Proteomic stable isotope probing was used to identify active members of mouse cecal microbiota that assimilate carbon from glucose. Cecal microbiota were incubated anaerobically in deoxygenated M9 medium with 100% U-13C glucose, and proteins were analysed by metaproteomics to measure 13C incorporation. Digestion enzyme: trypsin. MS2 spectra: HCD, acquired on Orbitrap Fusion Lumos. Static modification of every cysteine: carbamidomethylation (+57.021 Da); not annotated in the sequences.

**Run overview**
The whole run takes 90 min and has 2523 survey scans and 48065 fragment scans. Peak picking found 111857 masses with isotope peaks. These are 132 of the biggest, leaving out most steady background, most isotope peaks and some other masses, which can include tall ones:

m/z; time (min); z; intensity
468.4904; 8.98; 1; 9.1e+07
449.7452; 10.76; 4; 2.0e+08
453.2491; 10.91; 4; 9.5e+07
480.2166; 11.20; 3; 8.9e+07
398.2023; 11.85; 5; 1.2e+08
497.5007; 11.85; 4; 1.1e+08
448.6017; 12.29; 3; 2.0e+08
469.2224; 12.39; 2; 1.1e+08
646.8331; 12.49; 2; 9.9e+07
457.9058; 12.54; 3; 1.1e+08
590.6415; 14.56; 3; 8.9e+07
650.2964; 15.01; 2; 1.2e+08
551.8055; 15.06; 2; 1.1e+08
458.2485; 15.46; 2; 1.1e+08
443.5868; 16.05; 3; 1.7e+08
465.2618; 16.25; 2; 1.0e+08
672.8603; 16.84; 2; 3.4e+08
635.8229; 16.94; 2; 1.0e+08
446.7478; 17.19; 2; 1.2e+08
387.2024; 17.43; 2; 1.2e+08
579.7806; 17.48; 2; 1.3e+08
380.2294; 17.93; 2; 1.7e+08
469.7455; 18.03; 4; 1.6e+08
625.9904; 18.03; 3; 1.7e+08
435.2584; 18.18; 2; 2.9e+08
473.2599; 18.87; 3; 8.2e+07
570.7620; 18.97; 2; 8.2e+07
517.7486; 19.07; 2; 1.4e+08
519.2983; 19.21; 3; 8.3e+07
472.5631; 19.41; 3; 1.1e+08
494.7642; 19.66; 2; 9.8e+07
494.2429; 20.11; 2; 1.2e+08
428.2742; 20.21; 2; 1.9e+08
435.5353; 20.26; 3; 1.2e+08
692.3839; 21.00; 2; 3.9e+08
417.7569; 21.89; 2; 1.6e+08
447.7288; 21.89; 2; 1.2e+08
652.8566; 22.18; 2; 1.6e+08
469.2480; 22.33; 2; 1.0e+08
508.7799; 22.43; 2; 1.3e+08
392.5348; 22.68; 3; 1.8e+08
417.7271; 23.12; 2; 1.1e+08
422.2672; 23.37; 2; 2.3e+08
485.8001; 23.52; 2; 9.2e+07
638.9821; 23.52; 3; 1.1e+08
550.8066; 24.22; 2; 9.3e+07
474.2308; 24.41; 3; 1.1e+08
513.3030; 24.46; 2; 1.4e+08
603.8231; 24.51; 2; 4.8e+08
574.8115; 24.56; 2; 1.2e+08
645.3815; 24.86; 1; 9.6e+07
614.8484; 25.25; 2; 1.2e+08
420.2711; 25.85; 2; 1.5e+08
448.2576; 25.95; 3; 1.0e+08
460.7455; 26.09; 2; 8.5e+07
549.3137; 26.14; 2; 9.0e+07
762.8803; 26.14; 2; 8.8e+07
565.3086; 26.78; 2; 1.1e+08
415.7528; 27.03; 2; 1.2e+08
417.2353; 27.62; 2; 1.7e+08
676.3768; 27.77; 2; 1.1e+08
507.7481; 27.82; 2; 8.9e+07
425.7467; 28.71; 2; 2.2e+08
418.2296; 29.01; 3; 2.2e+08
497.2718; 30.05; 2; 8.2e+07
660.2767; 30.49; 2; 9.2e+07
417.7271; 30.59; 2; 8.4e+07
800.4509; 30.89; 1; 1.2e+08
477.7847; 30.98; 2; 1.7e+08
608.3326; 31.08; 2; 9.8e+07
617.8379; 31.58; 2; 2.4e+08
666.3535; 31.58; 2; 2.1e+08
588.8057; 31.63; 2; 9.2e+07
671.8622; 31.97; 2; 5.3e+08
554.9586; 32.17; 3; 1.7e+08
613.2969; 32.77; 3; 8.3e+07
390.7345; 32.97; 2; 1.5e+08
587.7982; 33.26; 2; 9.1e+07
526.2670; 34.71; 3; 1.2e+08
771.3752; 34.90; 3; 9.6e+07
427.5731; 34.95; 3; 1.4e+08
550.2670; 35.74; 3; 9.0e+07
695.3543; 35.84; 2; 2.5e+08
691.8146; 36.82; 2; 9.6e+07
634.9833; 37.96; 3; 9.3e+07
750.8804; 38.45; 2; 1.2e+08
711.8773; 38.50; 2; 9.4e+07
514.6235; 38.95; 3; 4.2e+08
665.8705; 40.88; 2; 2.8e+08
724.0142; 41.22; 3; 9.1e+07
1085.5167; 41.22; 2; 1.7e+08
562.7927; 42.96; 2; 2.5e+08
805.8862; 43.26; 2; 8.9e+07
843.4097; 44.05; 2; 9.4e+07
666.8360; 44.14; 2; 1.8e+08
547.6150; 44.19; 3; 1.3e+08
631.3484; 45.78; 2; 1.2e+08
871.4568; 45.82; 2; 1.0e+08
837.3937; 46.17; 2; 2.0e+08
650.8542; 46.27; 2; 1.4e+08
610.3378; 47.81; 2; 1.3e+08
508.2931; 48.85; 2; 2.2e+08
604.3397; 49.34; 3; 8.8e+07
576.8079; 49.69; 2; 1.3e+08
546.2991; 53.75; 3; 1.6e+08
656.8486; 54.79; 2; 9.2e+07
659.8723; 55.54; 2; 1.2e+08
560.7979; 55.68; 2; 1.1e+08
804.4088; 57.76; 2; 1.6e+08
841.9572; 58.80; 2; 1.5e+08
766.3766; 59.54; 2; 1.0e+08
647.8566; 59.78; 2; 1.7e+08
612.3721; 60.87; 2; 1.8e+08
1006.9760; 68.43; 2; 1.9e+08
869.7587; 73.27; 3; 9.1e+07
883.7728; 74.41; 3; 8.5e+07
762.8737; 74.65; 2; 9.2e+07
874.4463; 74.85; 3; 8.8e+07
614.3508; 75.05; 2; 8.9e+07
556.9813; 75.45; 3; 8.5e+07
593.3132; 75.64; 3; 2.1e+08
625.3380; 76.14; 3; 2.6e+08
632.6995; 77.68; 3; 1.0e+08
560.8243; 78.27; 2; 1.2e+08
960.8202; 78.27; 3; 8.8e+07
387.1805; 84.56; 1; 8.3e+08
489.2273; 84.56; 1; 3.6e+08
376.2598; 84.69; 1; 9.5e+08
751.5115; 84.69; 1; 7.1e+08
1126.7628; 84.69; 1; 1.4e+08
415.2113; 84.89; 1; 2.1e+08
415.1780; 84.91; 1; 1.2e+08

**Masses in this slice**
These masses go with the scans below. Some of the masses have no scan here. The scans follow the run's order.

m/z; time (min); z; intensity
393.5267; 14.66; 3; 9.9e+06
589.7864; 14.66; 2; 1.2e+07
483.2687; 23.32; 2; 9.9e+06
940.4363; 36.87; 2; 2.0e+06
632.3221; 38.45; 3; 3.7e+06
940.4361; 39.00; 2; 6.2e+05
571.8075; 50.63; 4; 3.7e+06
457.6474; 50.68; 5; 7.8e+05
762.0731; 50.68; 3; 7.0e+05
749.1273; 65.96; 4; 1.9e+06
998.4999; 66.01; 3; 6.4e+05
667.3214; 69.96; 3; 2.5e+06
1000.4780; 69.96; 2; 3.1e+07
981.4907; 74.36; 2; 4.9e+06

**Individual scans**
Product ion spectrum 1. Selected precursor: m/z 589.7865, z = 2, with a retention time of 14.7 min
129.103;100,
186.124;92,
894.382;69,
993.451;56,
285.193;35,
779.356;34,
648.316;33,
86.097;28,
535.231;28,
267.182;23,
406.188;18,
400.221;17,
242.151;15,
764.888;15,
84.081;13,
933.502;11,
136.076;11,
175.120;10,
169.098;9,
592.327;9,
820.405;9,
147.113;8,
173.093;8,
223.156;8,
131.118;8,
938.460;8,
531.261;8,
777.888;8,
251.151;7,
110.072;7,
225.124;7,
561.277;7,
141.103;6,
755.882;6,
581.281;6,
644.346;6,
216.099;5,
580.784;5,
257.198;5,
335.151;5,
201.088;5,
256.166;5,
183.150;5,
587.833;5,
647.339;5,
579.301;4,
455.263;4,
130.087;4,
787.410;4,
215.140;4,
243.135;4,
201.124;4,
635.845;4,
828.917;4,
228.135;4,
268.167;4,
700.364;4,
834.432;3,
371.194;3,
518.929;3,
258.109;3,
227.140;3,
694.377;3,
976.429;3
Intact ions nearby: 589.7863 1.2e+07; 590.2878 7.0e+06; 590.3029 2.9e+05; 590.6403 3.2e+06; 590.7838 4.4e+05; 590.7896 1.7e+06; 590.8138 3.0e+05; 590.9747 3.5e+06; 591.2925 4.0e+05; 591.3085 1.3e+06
Peptide matches:
* GKVDMLEACR, probability 99%
What each peak is:
129.103;100 ?,
186.124;92 b2,
894.382;69 y7,
993.451;56 y8,
285.193;35 b3,
779.356;34 y6,
648.316;33 y5,
86.097;28 imm L/I,
535.231;28 y4,
267.182;23 b3-H2O,
406.188;18 y3,
400.221;17 b4,
242.151;15 ?,
764.888;15 ?,
84.081;13 imm K-NH3,
933.502;11 ?,
136.076;11 ?,
175.120;10 y1,
169.098;9 b2-NH3,
592.327;9 ?,
820.405;9 ?,
147.113;8 ?,
173.093;8 int. EA-CO,
223.156;8 ?,
131.118;8 ?,
938.460;8 ?,
531.261;8 b5,
777.888;8 ?,
251.151;7 ?,
110.072;7 ?,
225.124;7 int. LE-H2O,
561.277;7 y9++,
141.103;6 ?,
755.882;6 ?,
581.281;6 p-H2O++ iso1,
644.346;6 b6,
216.099;5 ?,
580.784;5 p-H2O++,
257.198;5 a3,
335.151;5 y2,
201.088;5 int. EA,
256.166;5 ?,
183.150;5 ?,
587.833;5 ?,
647.339;5 ?,
579.301;4 ?,
455.263;4 ?,
130.087;4 ?,
787.410;4 ?,
215.140;4 int. LE-CO,
243.135;4 int. LE,
201.124;4 ?,
635.845;4 ?,
828.917;4 ?,
228.135;4 ?,
268.167;4 b3-NH3,
700.364;4 ?,
834.432;3 ?,
371.194;3 ?,
518.929;3 ?,
258.109;3 ?,
227.140;3 ?,
694.377;3 ?,
976.429;3 y8-NH3

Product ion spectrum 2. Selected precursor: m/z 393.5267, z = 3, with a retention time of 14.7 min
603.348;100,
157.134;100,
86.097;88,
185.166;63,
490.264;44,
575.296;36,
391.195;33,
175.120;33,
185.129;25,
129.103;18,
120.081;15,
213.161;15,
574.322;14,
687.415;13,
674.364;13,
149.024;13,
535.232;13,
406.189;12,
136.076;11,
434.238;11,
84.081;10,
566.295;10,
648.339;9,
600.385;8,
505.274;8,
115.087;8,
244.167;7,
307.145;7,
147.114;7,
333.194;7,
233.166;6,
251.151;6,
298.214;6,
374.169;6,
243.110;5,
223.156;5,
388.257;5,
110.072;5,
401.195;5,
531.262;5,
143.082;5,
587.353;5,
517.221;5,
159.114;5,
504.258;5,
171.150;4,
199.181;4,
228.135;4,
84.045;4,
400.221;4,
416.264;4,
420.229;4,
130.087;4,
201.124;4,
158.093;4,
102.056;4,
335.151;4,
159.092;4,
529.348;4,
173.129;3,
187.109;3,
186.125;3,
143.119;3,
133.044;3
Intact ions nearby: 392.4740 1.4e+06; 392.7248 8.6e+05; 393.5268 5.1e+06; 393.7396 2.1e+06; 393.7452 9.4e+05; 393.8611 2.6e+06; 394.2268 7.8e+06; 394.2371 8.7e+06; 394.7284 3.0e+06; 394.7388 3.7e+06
Same neutral mass as scan 1, in a different charge state and at about the same time. The peaks in common include that scan's b2, b4, b5, y1, y2, y3 and y4.
Peptide matches:
* GKVDMLEACR, probability 99%
What each peak is:
603.348;100 ?,
157.134;100 ?,
86.097;88 imm L/I,
185.166;63 ?,
490.264;44 ?,
575.296;36 ?,
391.195;33 ?,
175.120;33 y1,
185.129;25 ?,
129.103;18 ?,
120.081;15 ?,
213.161;15 ?,
574.322;14 ?,
687.415;13 ?,
674.364;13 ?,
149.024;13 ?,
535.232;13 y4,
406.189;12 y3,
136.076;11 ?,
434.238;11 ?,
84.081;10 imm K-NH3,
566.295;10 ?,
648.339;9 ?,
600.385;8 ?,
505.274;8 ?,
115.087;8 ?,
244.167;7 ?,
307.145;7 ?,
147.114;7 ?,
333.194;7 ?,
233.166;6 ?,
251.151;6 ?,
298.214;6 ?,
374.169;6 ?,
243.110;5 ?,
223.156;5 ?,
388.257;5 ?,
110.072;5 ?,
401.195;5 ?,
531.262;5 b5,
143.082;5 ?,
587.353;5 ?,
517.221;5 y4-H2O,
159.114;5 ?,
504.258;5 ?,
171.150;4 ?,
199.181;4 ?,
228.135;4 ?,
84.045;4 imm E-H2O,
400.221;4 b4,
416.264;4 ?,
420.229;4 ?,
130.087;4 ?,
201.124;4 ?,
158.093;4 y1-NH3,
102.056;4 imm E,
335.151;4 y2,
159.092;4 ?,
529.348;4 ?,
173.129;3 ?,
187.109;3 ?,
186.125;3 b2,
143.119;3 ?,
133.044;3 imm C(cam)

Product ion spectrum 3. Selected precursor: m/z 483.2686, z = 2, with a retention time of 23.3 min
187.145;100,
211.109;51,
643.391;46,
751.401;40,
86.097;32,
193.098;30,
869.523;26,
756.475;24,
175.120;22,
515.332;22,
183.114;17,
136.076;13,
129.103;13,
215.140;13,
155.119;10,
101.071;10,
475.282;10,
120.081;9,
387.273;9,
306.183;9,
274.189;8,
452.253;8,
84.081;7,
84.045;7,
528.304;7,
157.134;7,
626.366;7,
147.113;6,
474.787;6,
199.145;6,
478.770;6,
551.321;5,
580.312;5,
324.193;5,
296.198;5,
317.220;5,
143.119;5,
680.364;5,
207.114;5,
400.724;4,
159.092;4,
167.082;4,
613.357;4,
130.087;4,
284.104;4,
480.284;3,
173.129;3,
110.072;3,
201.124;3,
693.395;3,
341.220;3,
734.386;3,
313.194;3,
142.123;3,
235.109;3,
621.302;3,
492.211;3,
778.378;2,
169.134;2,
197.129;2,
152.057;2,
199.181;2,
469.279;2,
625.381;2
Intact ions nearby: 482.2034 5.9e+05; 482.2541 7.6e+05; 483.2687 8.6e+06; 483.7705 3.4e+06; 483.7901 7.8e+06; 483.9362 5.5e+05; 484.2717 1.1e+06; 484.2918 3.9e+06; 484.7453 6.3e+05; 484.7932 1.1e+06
Peptide matches:
* TIAEAYGIK, probability 95%
What each peak is:
187.145;100 a2,
211.109;51 ?,
643.391;46 ?,
751.401;40 y7,
86.097;32 imm L/I,
193.098;30 ?,
869.523;26 ?,
756.475;24 ?,
175.120;22 ?,
515.332;22 ?,
183.114;17 ?,
136.076;13 imm Y,
129.103;13 y1-H2O,
215.140;13 b2,
155.119;10 ?,
101.071;10 ?,
475.282;10 ?,
120.081;9 ?,
387.273;9 ?,
306.183;9 ?,
274.189;8 ?,
452.253;8 ?,
84.081;7 imm K-NH3,
84.045;7 imm E-H2O,
528.304;7 ?,
157.134;7 ?,
626.366;7 ?,
147.113;6 y1,
474.787;6 ?,
199.145;6 ?,
478.770;6 ?,
551.321;5 y5,
580.312;5 ?,
324.193;5 ?,
296.198;5 ?,
317.220;5 y3,
143.119;5 ?,
680.364;5 y6,
207.114;5 ?,
400.724;4 ?,
159.092;4 ?,
167.082;4 ?,
613.357;4 ?,
130.087;4 y1-NH3,
284.104;4 ?,
480.284;3 y4,
173.129;3 ?,
110.072;3 ?,
201.124;3 ?,
693.395;3 ?,
341.220;3 ?,
734.386;3 ?,
313.194;3 ?,
142.123;3 ?,
235.109;3 ?,
621.302;3 ?,
492.211;3 ?,
778.378;2 ?,
169.134;2 ?,
197.129;2 b2-H2O,
152.057;2 ?,
199.181;2 ?,
469.279;2 ?,
625.381;2 ?

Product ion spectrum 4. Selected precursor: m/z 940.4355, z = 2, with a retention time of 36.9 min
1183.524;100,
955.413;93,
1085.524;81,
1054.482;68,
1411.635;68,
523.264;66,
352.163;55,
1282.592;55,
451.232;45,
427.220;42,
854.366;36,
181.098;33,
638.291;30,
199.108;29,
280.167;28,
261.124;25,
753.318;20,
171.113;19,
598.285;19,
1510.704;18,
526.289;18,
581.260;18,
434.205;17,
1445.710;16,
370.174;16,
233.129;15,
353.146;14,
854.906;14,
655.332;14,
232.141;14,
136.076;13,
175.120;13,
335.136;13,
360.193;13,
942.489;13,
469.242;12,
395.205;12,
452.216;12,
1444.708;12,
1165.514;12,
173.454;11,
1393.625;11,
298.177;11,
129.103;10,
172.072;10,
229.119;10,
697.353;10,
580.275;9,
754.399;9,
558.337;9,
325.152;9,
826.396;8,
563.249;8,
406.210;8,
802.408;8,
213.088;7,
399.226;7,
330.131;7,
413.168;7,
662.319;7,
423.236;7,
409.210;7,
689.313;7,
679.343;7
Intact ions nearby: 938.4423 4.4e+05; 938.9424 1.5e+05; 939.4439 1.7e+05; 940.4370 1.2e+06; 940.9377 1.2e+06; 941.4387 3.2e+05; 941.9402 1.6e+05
Peptide matches:
* GNPTVEVEVTTDDGAYGR, probability 99%
What each peak is:
1183.524;100 y11,
955.413;93 y9,
1085.524;81 ?,
1054.482;68 y10,
1411.635;68 y13,
523.264;66 y5,
352.163;55 b4-H2O,
1282.592;55 y12,
451.232;45 b5-H2O,
427.220;42 int. PTVE,
854.366;36 y8,
181.098;33 int. PT-H2O,
638.291;30 y6,
199.108;29 int. PT,
280.167;28 int. PTV-H2O,
261.124;25 ?,
753.318;20 y7,
171.113;19 int. PT-CO,
598.285;19 b6,
1510.704;18 y14,
526.289;18 int. PTVEV,
581.260;18 b6-NH3,
434.205;17 ?,
1445.710;16 ?,
370.174;16 b4,
233.129;15 ?,
353.146;14 b4-NH3,
854.906;14 y16++,
655.332;14 int. PTVEVE,
232.141;14 y2,
136.076;13 imm Y,
175.120;13 y1,
335.136;13 ?,
360.193;13 ?,
942.489;13 ?,
469.242;12 b5,
395.205;12 y3,
452.216;12 b5-NH3,
1444.708;12 ?,
1165.514;12 y11-H2O,
173.454;11 ?,
1393.625;11 y13-H2O,
298.177;11 int. PTV,
129.103;10 ?,
172.072;10 b2,
229.119;10 int. VE,
697.353;10 b7,
580.275;9 b6-H2O,
754.399;9 ?,
558.337;9 ?,
325.152;9 ?,
826.396;8 b8,
563.249;8 ?,
406.210;8 ?,
802.408;8 ?,
213.088;7 ?,
399.226;7 ?,
330.131;7 ?,
413.168;7 ?,
662.319;7 ?,
423.236;7 ?,
409.210;7 ?,
689.313;7 ?,
679.343;7 b7-H2O

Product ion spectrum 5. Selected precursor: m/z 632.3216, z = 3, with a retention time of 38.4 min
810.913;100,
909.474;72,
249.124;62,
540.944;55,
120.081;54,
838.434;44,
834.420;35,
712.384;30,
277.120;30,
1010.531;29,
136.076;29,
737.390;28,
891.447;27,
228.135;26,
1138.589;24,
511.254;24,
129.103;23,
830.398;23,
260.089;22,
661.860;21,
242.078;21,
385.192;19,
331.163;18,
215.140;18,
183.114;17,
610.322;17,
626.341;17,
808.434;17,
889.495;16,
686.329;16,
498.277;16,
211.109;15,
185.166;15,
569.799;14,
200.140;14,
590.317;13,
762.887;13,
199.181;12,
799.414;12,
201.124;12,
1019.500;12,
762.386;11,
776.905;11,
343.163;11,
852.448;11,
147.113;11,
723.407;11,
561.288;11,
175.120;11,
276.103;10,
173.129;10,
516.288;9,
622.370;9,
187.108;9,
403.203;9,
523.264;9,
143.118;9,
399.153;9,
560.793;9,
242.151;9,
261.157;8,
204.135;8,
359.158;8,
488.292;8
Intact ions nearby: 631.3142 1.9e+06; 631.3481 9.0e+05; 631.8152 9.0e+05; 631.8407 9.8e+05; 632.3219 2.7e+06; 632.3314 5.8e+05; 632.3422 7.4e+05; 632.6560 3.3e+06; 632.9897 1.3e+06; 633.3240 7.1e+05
Peptide matches:
* LNDETAIQTTADATKFR, probability 99%
What each peak is:
810.913;100 ?,
909.474;72 ?,
249.124;62 ?,
540.944;55 ?,
120.081;54 imm F,
838.434;44 ?,
834.420;35 y15++,
712.384;30 y13++,
277.120;30 ?,
1010.531;29 y9,
136.076;29 ?,
737.390;28 y6,
891.447;27 y16++,
228.135;26 b2,
1138.589;24 y10,
511.254;24 ?,
129.103;23 ?,
830.398;23 ?,
260.089;22 ?,
661.860;21 y12++,
242.078;21 ?,
385.192;19 ?,
331.163;18 int. QTT,
215.140;18 ?,
183.114;17 ?,
610.322;17 ?,
626.341;17 y11++,
808.434;17 y7,
889.495;16 ?,
686.329;16 ?,
498.277;16 ?,
211.109;15 b2-NH3,
185.166;15 ?,
569.799;14 y10++,
200.140;14 a2,
590.317;13 ?,
762.887;13 ?,
199.181;12 ?,
799.414;12 ?,
201.124;12 ?,
1019.500;12 ?,
762.386;11 ?,
776.905;11 y14++,
343.163;11 b3,
852.448;11 ?,
147.113;11 ?,
723.407;11 ?,
561.288;11 y10-NH3++,
175.120;11 y1,
276.103;10 ?,
173.129;10 ?,
516.288;9 ?,
622.370;9 y5,
187.108;9 ?,
403.203;9 ?,
523.264;9 ?,
143.118;9 ?,
399.153;9 ?,
560.793;9 y10-H2O++,
242.151;9 ?,
261.157;8 ?,
204.135;8 ?,
359.158;8 int. TADA,
488.292;8 ?

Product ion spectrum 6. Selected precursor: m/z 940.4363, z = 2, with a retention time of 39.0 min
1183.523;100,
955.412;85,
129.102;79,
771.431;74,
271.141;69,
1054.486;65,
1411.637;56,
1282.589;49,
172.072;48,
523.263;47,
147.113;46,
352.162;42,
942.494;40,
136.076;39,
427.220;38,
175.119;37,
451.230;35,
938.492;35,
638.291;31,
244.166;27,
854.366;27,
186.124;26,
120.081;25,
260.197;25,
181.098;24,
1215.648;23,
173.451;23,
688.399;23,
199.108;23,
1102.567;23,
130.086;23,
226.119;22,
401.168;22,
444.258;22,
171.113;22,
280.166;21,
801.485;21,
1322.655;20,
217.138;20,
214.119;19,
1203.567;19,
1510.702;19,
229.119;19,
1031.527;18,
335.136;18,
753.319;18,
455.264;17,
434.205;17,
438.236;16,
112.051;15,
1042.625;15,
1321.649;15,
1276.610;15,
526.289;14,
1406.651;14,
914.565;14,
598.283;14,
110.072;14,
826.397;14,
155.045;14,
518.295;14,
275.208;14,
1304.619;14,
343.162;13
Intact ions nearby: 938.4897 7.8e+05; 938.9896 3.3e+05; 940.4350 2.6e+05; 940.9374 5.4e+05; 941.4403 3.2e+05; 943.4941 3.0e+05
Same precursor as scan 4, but 2 min later. The peaks in common include that scan's y7, y8, y9, y10, y11, y12, y13 and y14.
Peptide matches:
* GNPTVEVEVTTDDGAYGR, probability 99%
What each peak is:
1183.523;100 y11,
955.412;85 y9,
129.102;79 ?,
771.431;74 ?,
271.141;69 ?,
1054.486;65 y10,
1411.637;56 y13,
1282.589;49 y12,
172.072;48 b2,
523.263;47 y5,
147.113;46 ?,
352.162;42 b4-H2O,
942.494;40 ?,
136.076;39 imm Y,
427.220;38 int. PTVE,
175.119;37 y1,
451.230;35 b5-H2O,
938.492;35 ?,
638.291;31 y6,
244.166;27 ?,
854.366;27 y8,
186.124;26 ?,
120.081;25 ?,
260.197;25 ?,
181.098;24 ?,
1215.648;23 ?,
173.451;23 ?,
688.399;23 ?,
199.108;23 ?,
1102.567;23 ?,
130.086;23 ?,
226.119;22 ?,
401.168;22 ?,
444.258;22 ?,
171.113;22 ?,
280.166;21 ?,
801.485;21 ?,
1322.655;20 ?,
217.138;20 ?,
214.119;19 ?,
1203.567;19 ?,
1510.702;19 y14,
229.119;19 ?,
1031.527;18 ?,
335.136;18 ?,
753.319;18 y7,
455.264;17 ?,
434.205;17 ?,
438.236;16 ?,
112.051;15 ?,
1042.625;15 ?,
1321.649;15 ?,
1276.610;15 ?,
526.289;14 int. PTVEV,
1406.651;14 ?,
914.565;14 ?,
598.283;14 b6,
110.072;14 ?,
826.397;14 b8,
155.045;14 b2-NH3,
518.295;14 ?,
275.208;14 ?,
1304.619;14 ?,
343.162;13 ?

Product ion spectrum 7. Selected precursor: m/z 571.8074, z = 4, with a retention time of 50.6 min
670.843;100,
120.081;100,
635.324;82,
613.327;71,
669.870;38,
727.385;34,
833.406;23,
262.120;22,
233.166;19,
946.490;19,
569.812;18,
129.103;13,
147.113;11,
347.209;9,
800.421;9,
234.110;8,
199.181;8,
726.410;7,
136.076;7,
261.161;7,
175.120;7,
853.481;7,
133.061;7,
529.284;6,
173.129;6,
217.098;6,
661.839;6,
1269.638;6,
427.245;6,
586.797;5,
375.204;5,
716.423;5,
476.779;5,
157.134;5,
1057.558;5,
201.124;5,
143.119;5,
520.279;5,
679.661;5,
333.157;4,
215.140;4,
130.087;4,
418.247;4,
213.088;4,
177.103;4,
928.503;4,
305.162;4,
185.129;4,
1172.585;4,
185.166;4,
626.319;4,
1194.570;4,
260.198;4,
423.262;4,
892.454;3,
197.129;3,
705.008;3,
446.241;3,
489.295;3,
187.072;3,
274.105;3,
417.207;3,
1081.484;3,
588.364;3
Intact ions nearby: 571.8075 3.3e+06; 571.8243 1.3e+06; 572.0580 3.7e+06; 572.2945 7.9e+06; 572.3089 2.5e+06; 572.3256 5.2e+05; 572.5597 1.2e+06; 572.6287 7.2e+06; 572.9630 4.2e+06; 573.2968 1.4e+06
Peptide matches:
* FKELEGEIISGEVHQVWKR, probability 99%
What each peak is:
670.843;100 ?,
120.081;100 imm F,
635.324;82 ?,
613.327;71 y10++,
669.870;38 y11++,
727.385;34 ?,
833.406;23 b7,
262.120;22 ?,
233.166;19 ?,
946.490;19 b8,
569.812;18 y9++,
129.103;13 ?,
147.113;11 ?,
347.209;9 ?,
800.421;9 ?,
234.110;8 ?,
199.181;8 ?,
726.410;7 y12++,
136.076;7 ?,
261.161;7 ?,
175.120;7 y1,
853.481;7 y6,
133.061;7 ?,
529.284;6 ?,
173.129;6 ?,
217.098;6 ?,
661.839;6 ?,
1269.638;6 ?,
427.245;6 y6++,
586.797;5 ?,
375.204;5 ?,
716.423;5 y5,
476.779;5 y7++,
157.134;5 ?,
1057.558;5 ?,
201.124;5 ?,
143.119;5 ?,
520.279;5 ?,
679.661;5 ?,
333.157;4 ?,
215.140;4 ?,
130.087;4 ?,
418.247;4 ?,
213.088;4 ?,
177.103;4 ?,
928.503;4 ?,
305.162;4 ?,
185.129;4 ?,
1172.585;4 ?,
185.166;4 ?,
626.319;4 ?,
1194.570;4 ?,
260.198;4 ?,
423.262;4 ?,
892.454;3 ?,
197.129;3 ?,
705.008;3 ?,
446.241;3 ?,
489.295;3 y3,
187.072;3 ?,
274.105;3 int. SGE,
417.207;3 b7++,
1081.484;3 ?,
588.364;3 y4

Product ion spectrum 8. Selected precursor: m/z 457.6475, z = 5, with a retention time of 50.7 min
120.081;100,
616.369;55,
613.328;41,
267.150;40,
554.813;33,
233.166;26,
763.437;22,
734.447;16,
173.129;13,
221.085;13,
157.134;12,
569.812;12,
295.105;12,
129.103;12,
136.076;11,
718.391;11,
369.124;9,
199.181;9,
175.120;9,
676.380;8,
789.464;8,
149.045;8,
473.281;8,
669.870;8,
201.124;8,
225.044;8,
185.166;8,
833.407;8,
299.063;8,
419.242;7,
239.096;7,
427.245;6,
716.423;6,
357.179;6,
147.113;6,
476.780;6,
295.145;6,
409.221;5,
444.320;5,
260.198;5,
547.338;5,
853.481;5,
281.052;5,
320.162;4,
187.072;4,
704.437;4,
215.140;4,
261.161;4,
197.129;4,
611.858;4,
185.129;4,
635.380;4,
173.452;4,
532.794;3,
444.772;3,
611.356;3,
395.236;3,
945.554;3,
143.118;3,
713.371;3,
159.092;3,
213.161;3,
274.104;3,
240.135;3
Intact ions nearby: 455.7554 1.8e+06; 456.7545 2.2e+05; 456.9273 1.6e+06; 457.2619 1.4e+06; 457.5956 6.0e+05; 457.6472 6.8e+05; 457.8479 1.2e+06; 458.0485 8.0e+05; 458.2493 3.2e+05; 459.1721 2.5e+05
The same neutral mass as scan 7, in a different charge state and at about the same time. Recurring here: scan 7's y1, y5, y6, y6++, y7++, y9++, y10++ and y11++.
Peptide matches:
* FKELEGEIISGEVHQVWKR, probability 90%
What each peak is:
120.081;100 imm F,
616.369;55 ?,
613.328;41 y10++,
267.150;40 ?,
554.813;33 ?,
233.166;26 ?,
763.437;22 ?,
734.447;16 ?,
173.129;13 ?,
221.085;13 ?,
157.134;12 ?,
569.812;12 y9++,
295.105;12 ?,
129.103;12 ?,
136.076;11 ?,
718.391;11 ?,
369.124;9 ?,
199.181;9 ?,
175.120;9 y1,
676.380;8 ?,
789.464;8 ?,
149.045;8 ?,
473.281;8 ?,
669.870;8 y11++,
201.124;8 ?,
225.044;8 ?,
185.166;8 ?,
833.407;8 b7,
299.063;8 ?,
419.242;7 ?,
239.096;7 ?,
427.245;6 y6++,
716.423;6 y5,
357.179;6 ?,
147.113;6 ?,
476.780;6 y7++,
295.145;6 ?,
409.221;5 y10+++,
444.320;5 ?,
260.198;5 ?,
547.338;5 ?,
853.481;5 y6,
281.052;5 ?,
320.162;4 ?,
187.072;4 ?,
704.437;4 ?,
215.140;4 ?,
261.161;4 ?,
197.129;4 ?,
611.858;4 ?,
185.129;4 ?,
635.380;4 ?,
173.452;4 ?,
532.794;3 ?,
444.772;3 ?,
611.356;3 ?,
395.236;3 ?,
945.554;3 ?,
143.118;3 ?,
713.371;3 ?,
159.092;3 imm W,
213.161;3 ?,
274.104;3 int. SGE,
240.135;3 ?
Likely interfering peptide: FIYGVLEKPFR/3 at m/z 456.93, with b2 261.16, y3 419.24, y4 547.34, y5 676.38, y6 789.46, y8 945.55

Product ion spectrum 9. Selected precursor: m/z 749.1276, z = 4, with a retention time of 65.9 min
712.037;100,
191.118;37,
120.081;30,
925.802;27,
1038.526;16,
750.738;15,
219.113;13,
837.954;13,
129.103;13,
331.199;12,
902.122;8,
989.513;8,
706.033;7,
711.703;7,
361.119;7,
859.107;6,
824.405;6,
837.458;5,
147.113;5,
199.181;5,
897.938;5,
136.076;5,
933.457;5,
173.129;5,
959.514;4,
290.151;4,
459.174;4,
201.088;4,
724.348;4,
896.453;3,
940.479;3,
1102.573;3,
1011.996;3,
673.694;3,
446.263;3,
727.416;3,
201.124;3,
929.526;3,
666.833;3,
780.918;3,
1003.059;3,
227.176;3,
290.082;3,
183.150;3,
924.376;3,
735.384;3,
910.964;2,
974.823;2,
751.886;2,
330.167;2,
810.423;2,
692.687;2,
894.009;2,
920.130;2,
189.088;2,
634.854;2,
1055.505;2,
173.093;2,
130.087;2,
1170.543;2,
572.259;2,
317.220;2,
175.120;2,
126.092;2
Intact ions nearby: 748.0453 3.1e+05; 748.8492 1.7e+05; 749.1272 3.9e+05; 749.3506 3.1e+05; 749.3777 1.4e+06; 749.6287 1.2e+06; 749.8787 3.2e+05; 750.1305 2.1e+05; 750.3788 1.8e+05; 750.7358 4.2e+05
Peptide matches:
* AFAEEEIKPIAFSLDQENRFPDEAVK, probability 99%
What each peak is:
712.037;100 ?,
191.118;37 a2,
120.081;30 imm F,
925.802;27 y24+++,
1038.526;16 y18++,
750.738;15 ?,
219.113;13 b2,
837.954;13 ?,
129.103;13 y1-H2O,
331.199;12 ?,
902.122;8 y23+++,
989.513;8 ?,
706.033;7 ?,
711.703;7 ?,
361.119;7 ?,
859.107;6 y22+++,
824.405;6 y14++,
837.458;5 ?,
147.113;5 y1,
199.181;5 ?,
897.938;5 y15++,
136.076;5 ?,
933.457;5 y16++,
173.129;5 ?,
959.514;4 ?,
290.151;4 b3,
459.174;4 int. AEEE,
201.088;4 ?,
724.348;4 y12++,
896.453;3 ?,
940.479;3 ?,
1102.573;3 y19++,
1011.996;3 ?,
673.694;3 ?,
446.263;3 y4,
727.416;3 ?,
201.124;3 ?,
929.526;3 ?,
666.833;3 y11++,
780.918;3 ?,
1003.059;3 ?,
227.176;3 ?,
290.082;3 ?,
183.150;3 ?,
924.376;3 ?,
735.384;3 y19+++,
910.964;2 ?,
974.823;2 y25+++,
751.886;2 ?,
330.167;2 ?,
810.423;2 ?,
692.687;2 y18+++,
894.009;2 ?,
920.130;2 ?,
189.088;2 ?,
634.854;2 ?,
1055.505;2 ?,
173.093;2 ?,
130.087;2 y1-NH3,
1170.543;2 ?,
572.259;2 ?,
317.220;2 y3,
175.120;2 ?,
126.092;2 ?

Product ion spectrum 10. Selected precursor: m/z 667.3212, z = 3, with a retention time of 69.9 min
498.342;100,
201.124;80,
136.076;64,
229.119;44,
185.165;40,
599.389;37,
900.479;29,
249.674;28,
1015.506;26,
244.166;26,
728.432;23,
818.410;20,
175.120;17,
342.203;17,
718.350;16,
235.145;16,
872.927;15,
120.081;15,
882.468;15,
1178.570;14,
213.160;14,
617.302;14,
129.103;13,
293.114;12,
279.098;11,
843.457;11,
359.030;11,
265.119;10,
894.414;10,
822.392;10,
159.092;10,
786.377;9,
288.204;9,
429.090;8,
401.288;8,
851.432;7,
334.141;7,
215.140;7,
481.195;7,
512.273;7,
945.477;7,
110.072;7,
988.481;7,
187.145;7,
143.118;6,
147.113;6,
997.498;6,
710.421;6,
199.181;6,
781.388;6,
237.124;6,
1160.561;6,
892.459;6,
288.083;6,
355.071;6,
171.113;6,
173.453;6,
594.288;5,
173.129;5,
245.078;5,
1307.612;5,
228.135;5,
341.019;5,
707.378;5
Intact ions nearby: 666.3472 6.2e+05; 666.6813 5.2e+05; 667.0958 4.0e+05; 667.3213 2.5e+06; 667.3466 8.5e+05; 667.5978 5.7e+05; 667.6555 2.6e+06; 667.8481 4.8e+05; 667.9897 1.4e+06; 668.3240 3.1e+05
Peptide matches:
* DLLSTYEYDGDETPIIR, probability 99%
What each peak is:
498.342;100 y4,
201.124;80 a2,
136.076;64 imm Y,
229.119;44 b2,
185.165;40 ?,
599.389;37 y5,
900.479;29 y8,
249.674;28 y4++,
1015.506;26 y9,
244.166;26 ?,
728.432;23 y6,
818.410;20 ?,
175.120;17 y1,
342.203;17 b3,
718.350;16 ?,
235.145;16 ?,
872.927;15 ?,
120.081;15 ?,
882.468;15 y8-H2O,
1178.570;14 y10,
213.160;14 ?,
617.302;14 ?,
129.103;13 ?,
293.114;12 int. YE,
279.098;11 int. YD,
843.457;11 y7,
359.030;11 ?,
265.119;10 int. TY,
894.414;10 ?,
822.392;10 b7,
159.092;10 ?,
786.377;9 ?,
288.204;9 y2,
429.090;8 ?,
401.288;8 y3,
851.432;7 ?,
334.141;7 ?,
215.140;7 ?,
481.195;7 int. STYE,
512.273;7 b5-H2O,
945.477;7 ?,
110.072;7 ?,
988.481;7 ?,
187.145;7 ?,
143.118;6 ?,
147.113;6 ?,
997.498;6 y9-H2O,
710.421;6 y6-H2O,
199.181;6 ?,
781.388;6 ?,
237.124;6 int. TY-CO,
1160.561;6 y10-H2O,
892.459;6 ?,
288.083;6 int. DGD,
355.071;6 ?,
171.113;6 ?,
173.453;6 ?,
594.288;5 ?,
173.129;5 ?,
245.078;5 int. DE,
1307.612;5 y11,
228.135;5 ?,
341.019;5 ?,
707.378;5 ?

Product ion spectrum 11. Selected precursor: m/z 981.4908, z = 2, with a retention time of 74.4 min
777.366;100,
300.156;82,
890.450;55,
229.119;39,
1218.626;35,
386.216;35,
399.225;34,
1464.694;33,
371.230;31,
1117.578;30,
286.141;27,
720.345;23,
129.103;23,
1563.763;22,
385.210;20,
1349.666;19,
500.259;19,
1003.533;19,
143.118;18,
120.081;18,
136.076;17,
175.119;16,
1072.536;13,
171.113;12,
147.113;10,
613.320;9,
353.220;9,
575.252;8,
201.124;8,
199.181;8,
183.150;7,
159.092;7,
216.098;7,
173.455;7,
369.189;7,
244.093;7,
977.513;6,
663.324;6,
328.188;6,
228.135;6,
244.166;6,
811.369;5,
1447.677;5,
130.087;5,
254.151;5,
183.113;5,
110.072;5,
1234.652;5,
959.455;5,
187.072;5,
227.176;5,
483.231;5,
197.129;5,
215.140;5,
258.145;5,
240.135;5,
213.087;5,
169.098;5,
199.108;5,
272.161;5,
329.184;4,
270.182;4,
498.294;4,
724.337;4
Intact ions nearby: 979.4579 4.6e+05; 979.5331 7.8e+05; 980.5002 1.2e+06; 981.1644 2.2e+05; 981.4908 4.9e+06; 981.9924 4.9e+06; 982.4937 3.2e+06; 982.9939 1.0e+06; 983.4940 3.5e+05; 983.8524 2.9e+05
Peptide matches:
* IDAVVDMTNLIGGYNPNR, probability 99%
What each peak is:
777.366;100 y7,
300.156;82 b3,
890.450;55 y8,
229.119;39 b2,
1218.626;35 y11,
386.216;35 y3,
399.225;34 b4,
1464.694;33 y13,
371.230;31 a4,
1117.578;30 y10,
286.141;27 int. DAV,
720.345;23 y6,
129.103;23 ?,
1563.763;22 y14,
385.210;20 int. DAVV,
1349.666;19 y12,
500.259;19 y4,
1003.533;19 y9,
143.118;18 int. AV-CO,
120.081;18 ?,
136.076;17 imm Y,
175.119;16 y1,
1072.536;13 b10,
171.113;12 int. AV,
147.113;10 ?,
613.320;9 b6,
353.220;9 ?,
575.252;8 ?,
201.124;8 a2,
199.181;8 int. LI-CO,
183.150;7 ?,
159.092;7 ?,
216.098;7 int. TN,
173.455;7 ?,
369.189;7 y3-NH3,
244.093;7 ?,
977.513;6 ?,
663.324;6 y5,
328.188;6 ?,
228.135;6 int. NL,
244.166;6 ?,
811.369;5 ?,
1447.677;5 y13-NH3,
130.087;5 ?,
254.151;5 ?,
183.113;5 ?,
110.072;5 ?,
1234.652;5 ?,
959.455;5 b9,
187.072;5 int. DA,
227.176;5 int. LI,
483.231;5 y4-NH3,
197.129;5 ?,
215.140;5 ?,
258.145;5 ?,
240.135;5 ?,
213.087;5 ?,
169.098;5 ?,
199.108;5 ?,
272.161;5 a3,
329.184;4 int. TNL,
270.182;4 int. AVV,
498.294;4 b5,
724.337;4 y13-NH3++

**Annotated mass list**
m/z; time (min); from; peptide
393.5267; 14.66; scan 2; GKVDMLEACR
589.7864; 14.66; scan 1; GKVDMLEACR
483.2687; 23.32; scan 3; TIAEAYGIK
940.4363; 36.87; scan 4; GNPTVEVEVTTDDGAYGR
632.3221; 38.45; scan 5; LNDETAIQTTADATKFR
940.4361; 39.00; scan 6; GNPTVEVEVTTDDGAYGR
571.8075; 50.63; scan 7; FKELEGEIISGEVHQVWKR
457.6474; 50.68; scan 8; FKELEGEIISGEVHQVWKR
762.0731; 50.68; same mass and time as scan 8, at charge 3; FKELEGEIISGEVHQVWKR
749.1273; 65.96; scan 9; AFAEEEIKPIAFSLDQENRFPDEAVK
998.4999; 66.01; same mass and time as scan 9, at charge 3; AFAEEEIKPIAFSLDQENRFPDEAVK
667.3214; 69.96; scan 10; DLLSTYEYDGDETPIIR
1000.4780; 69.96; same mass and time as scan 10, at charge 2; DLLSTYEYDGDETPIIR
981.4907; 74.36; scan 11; IDAVVDMTNLIGGYNPNR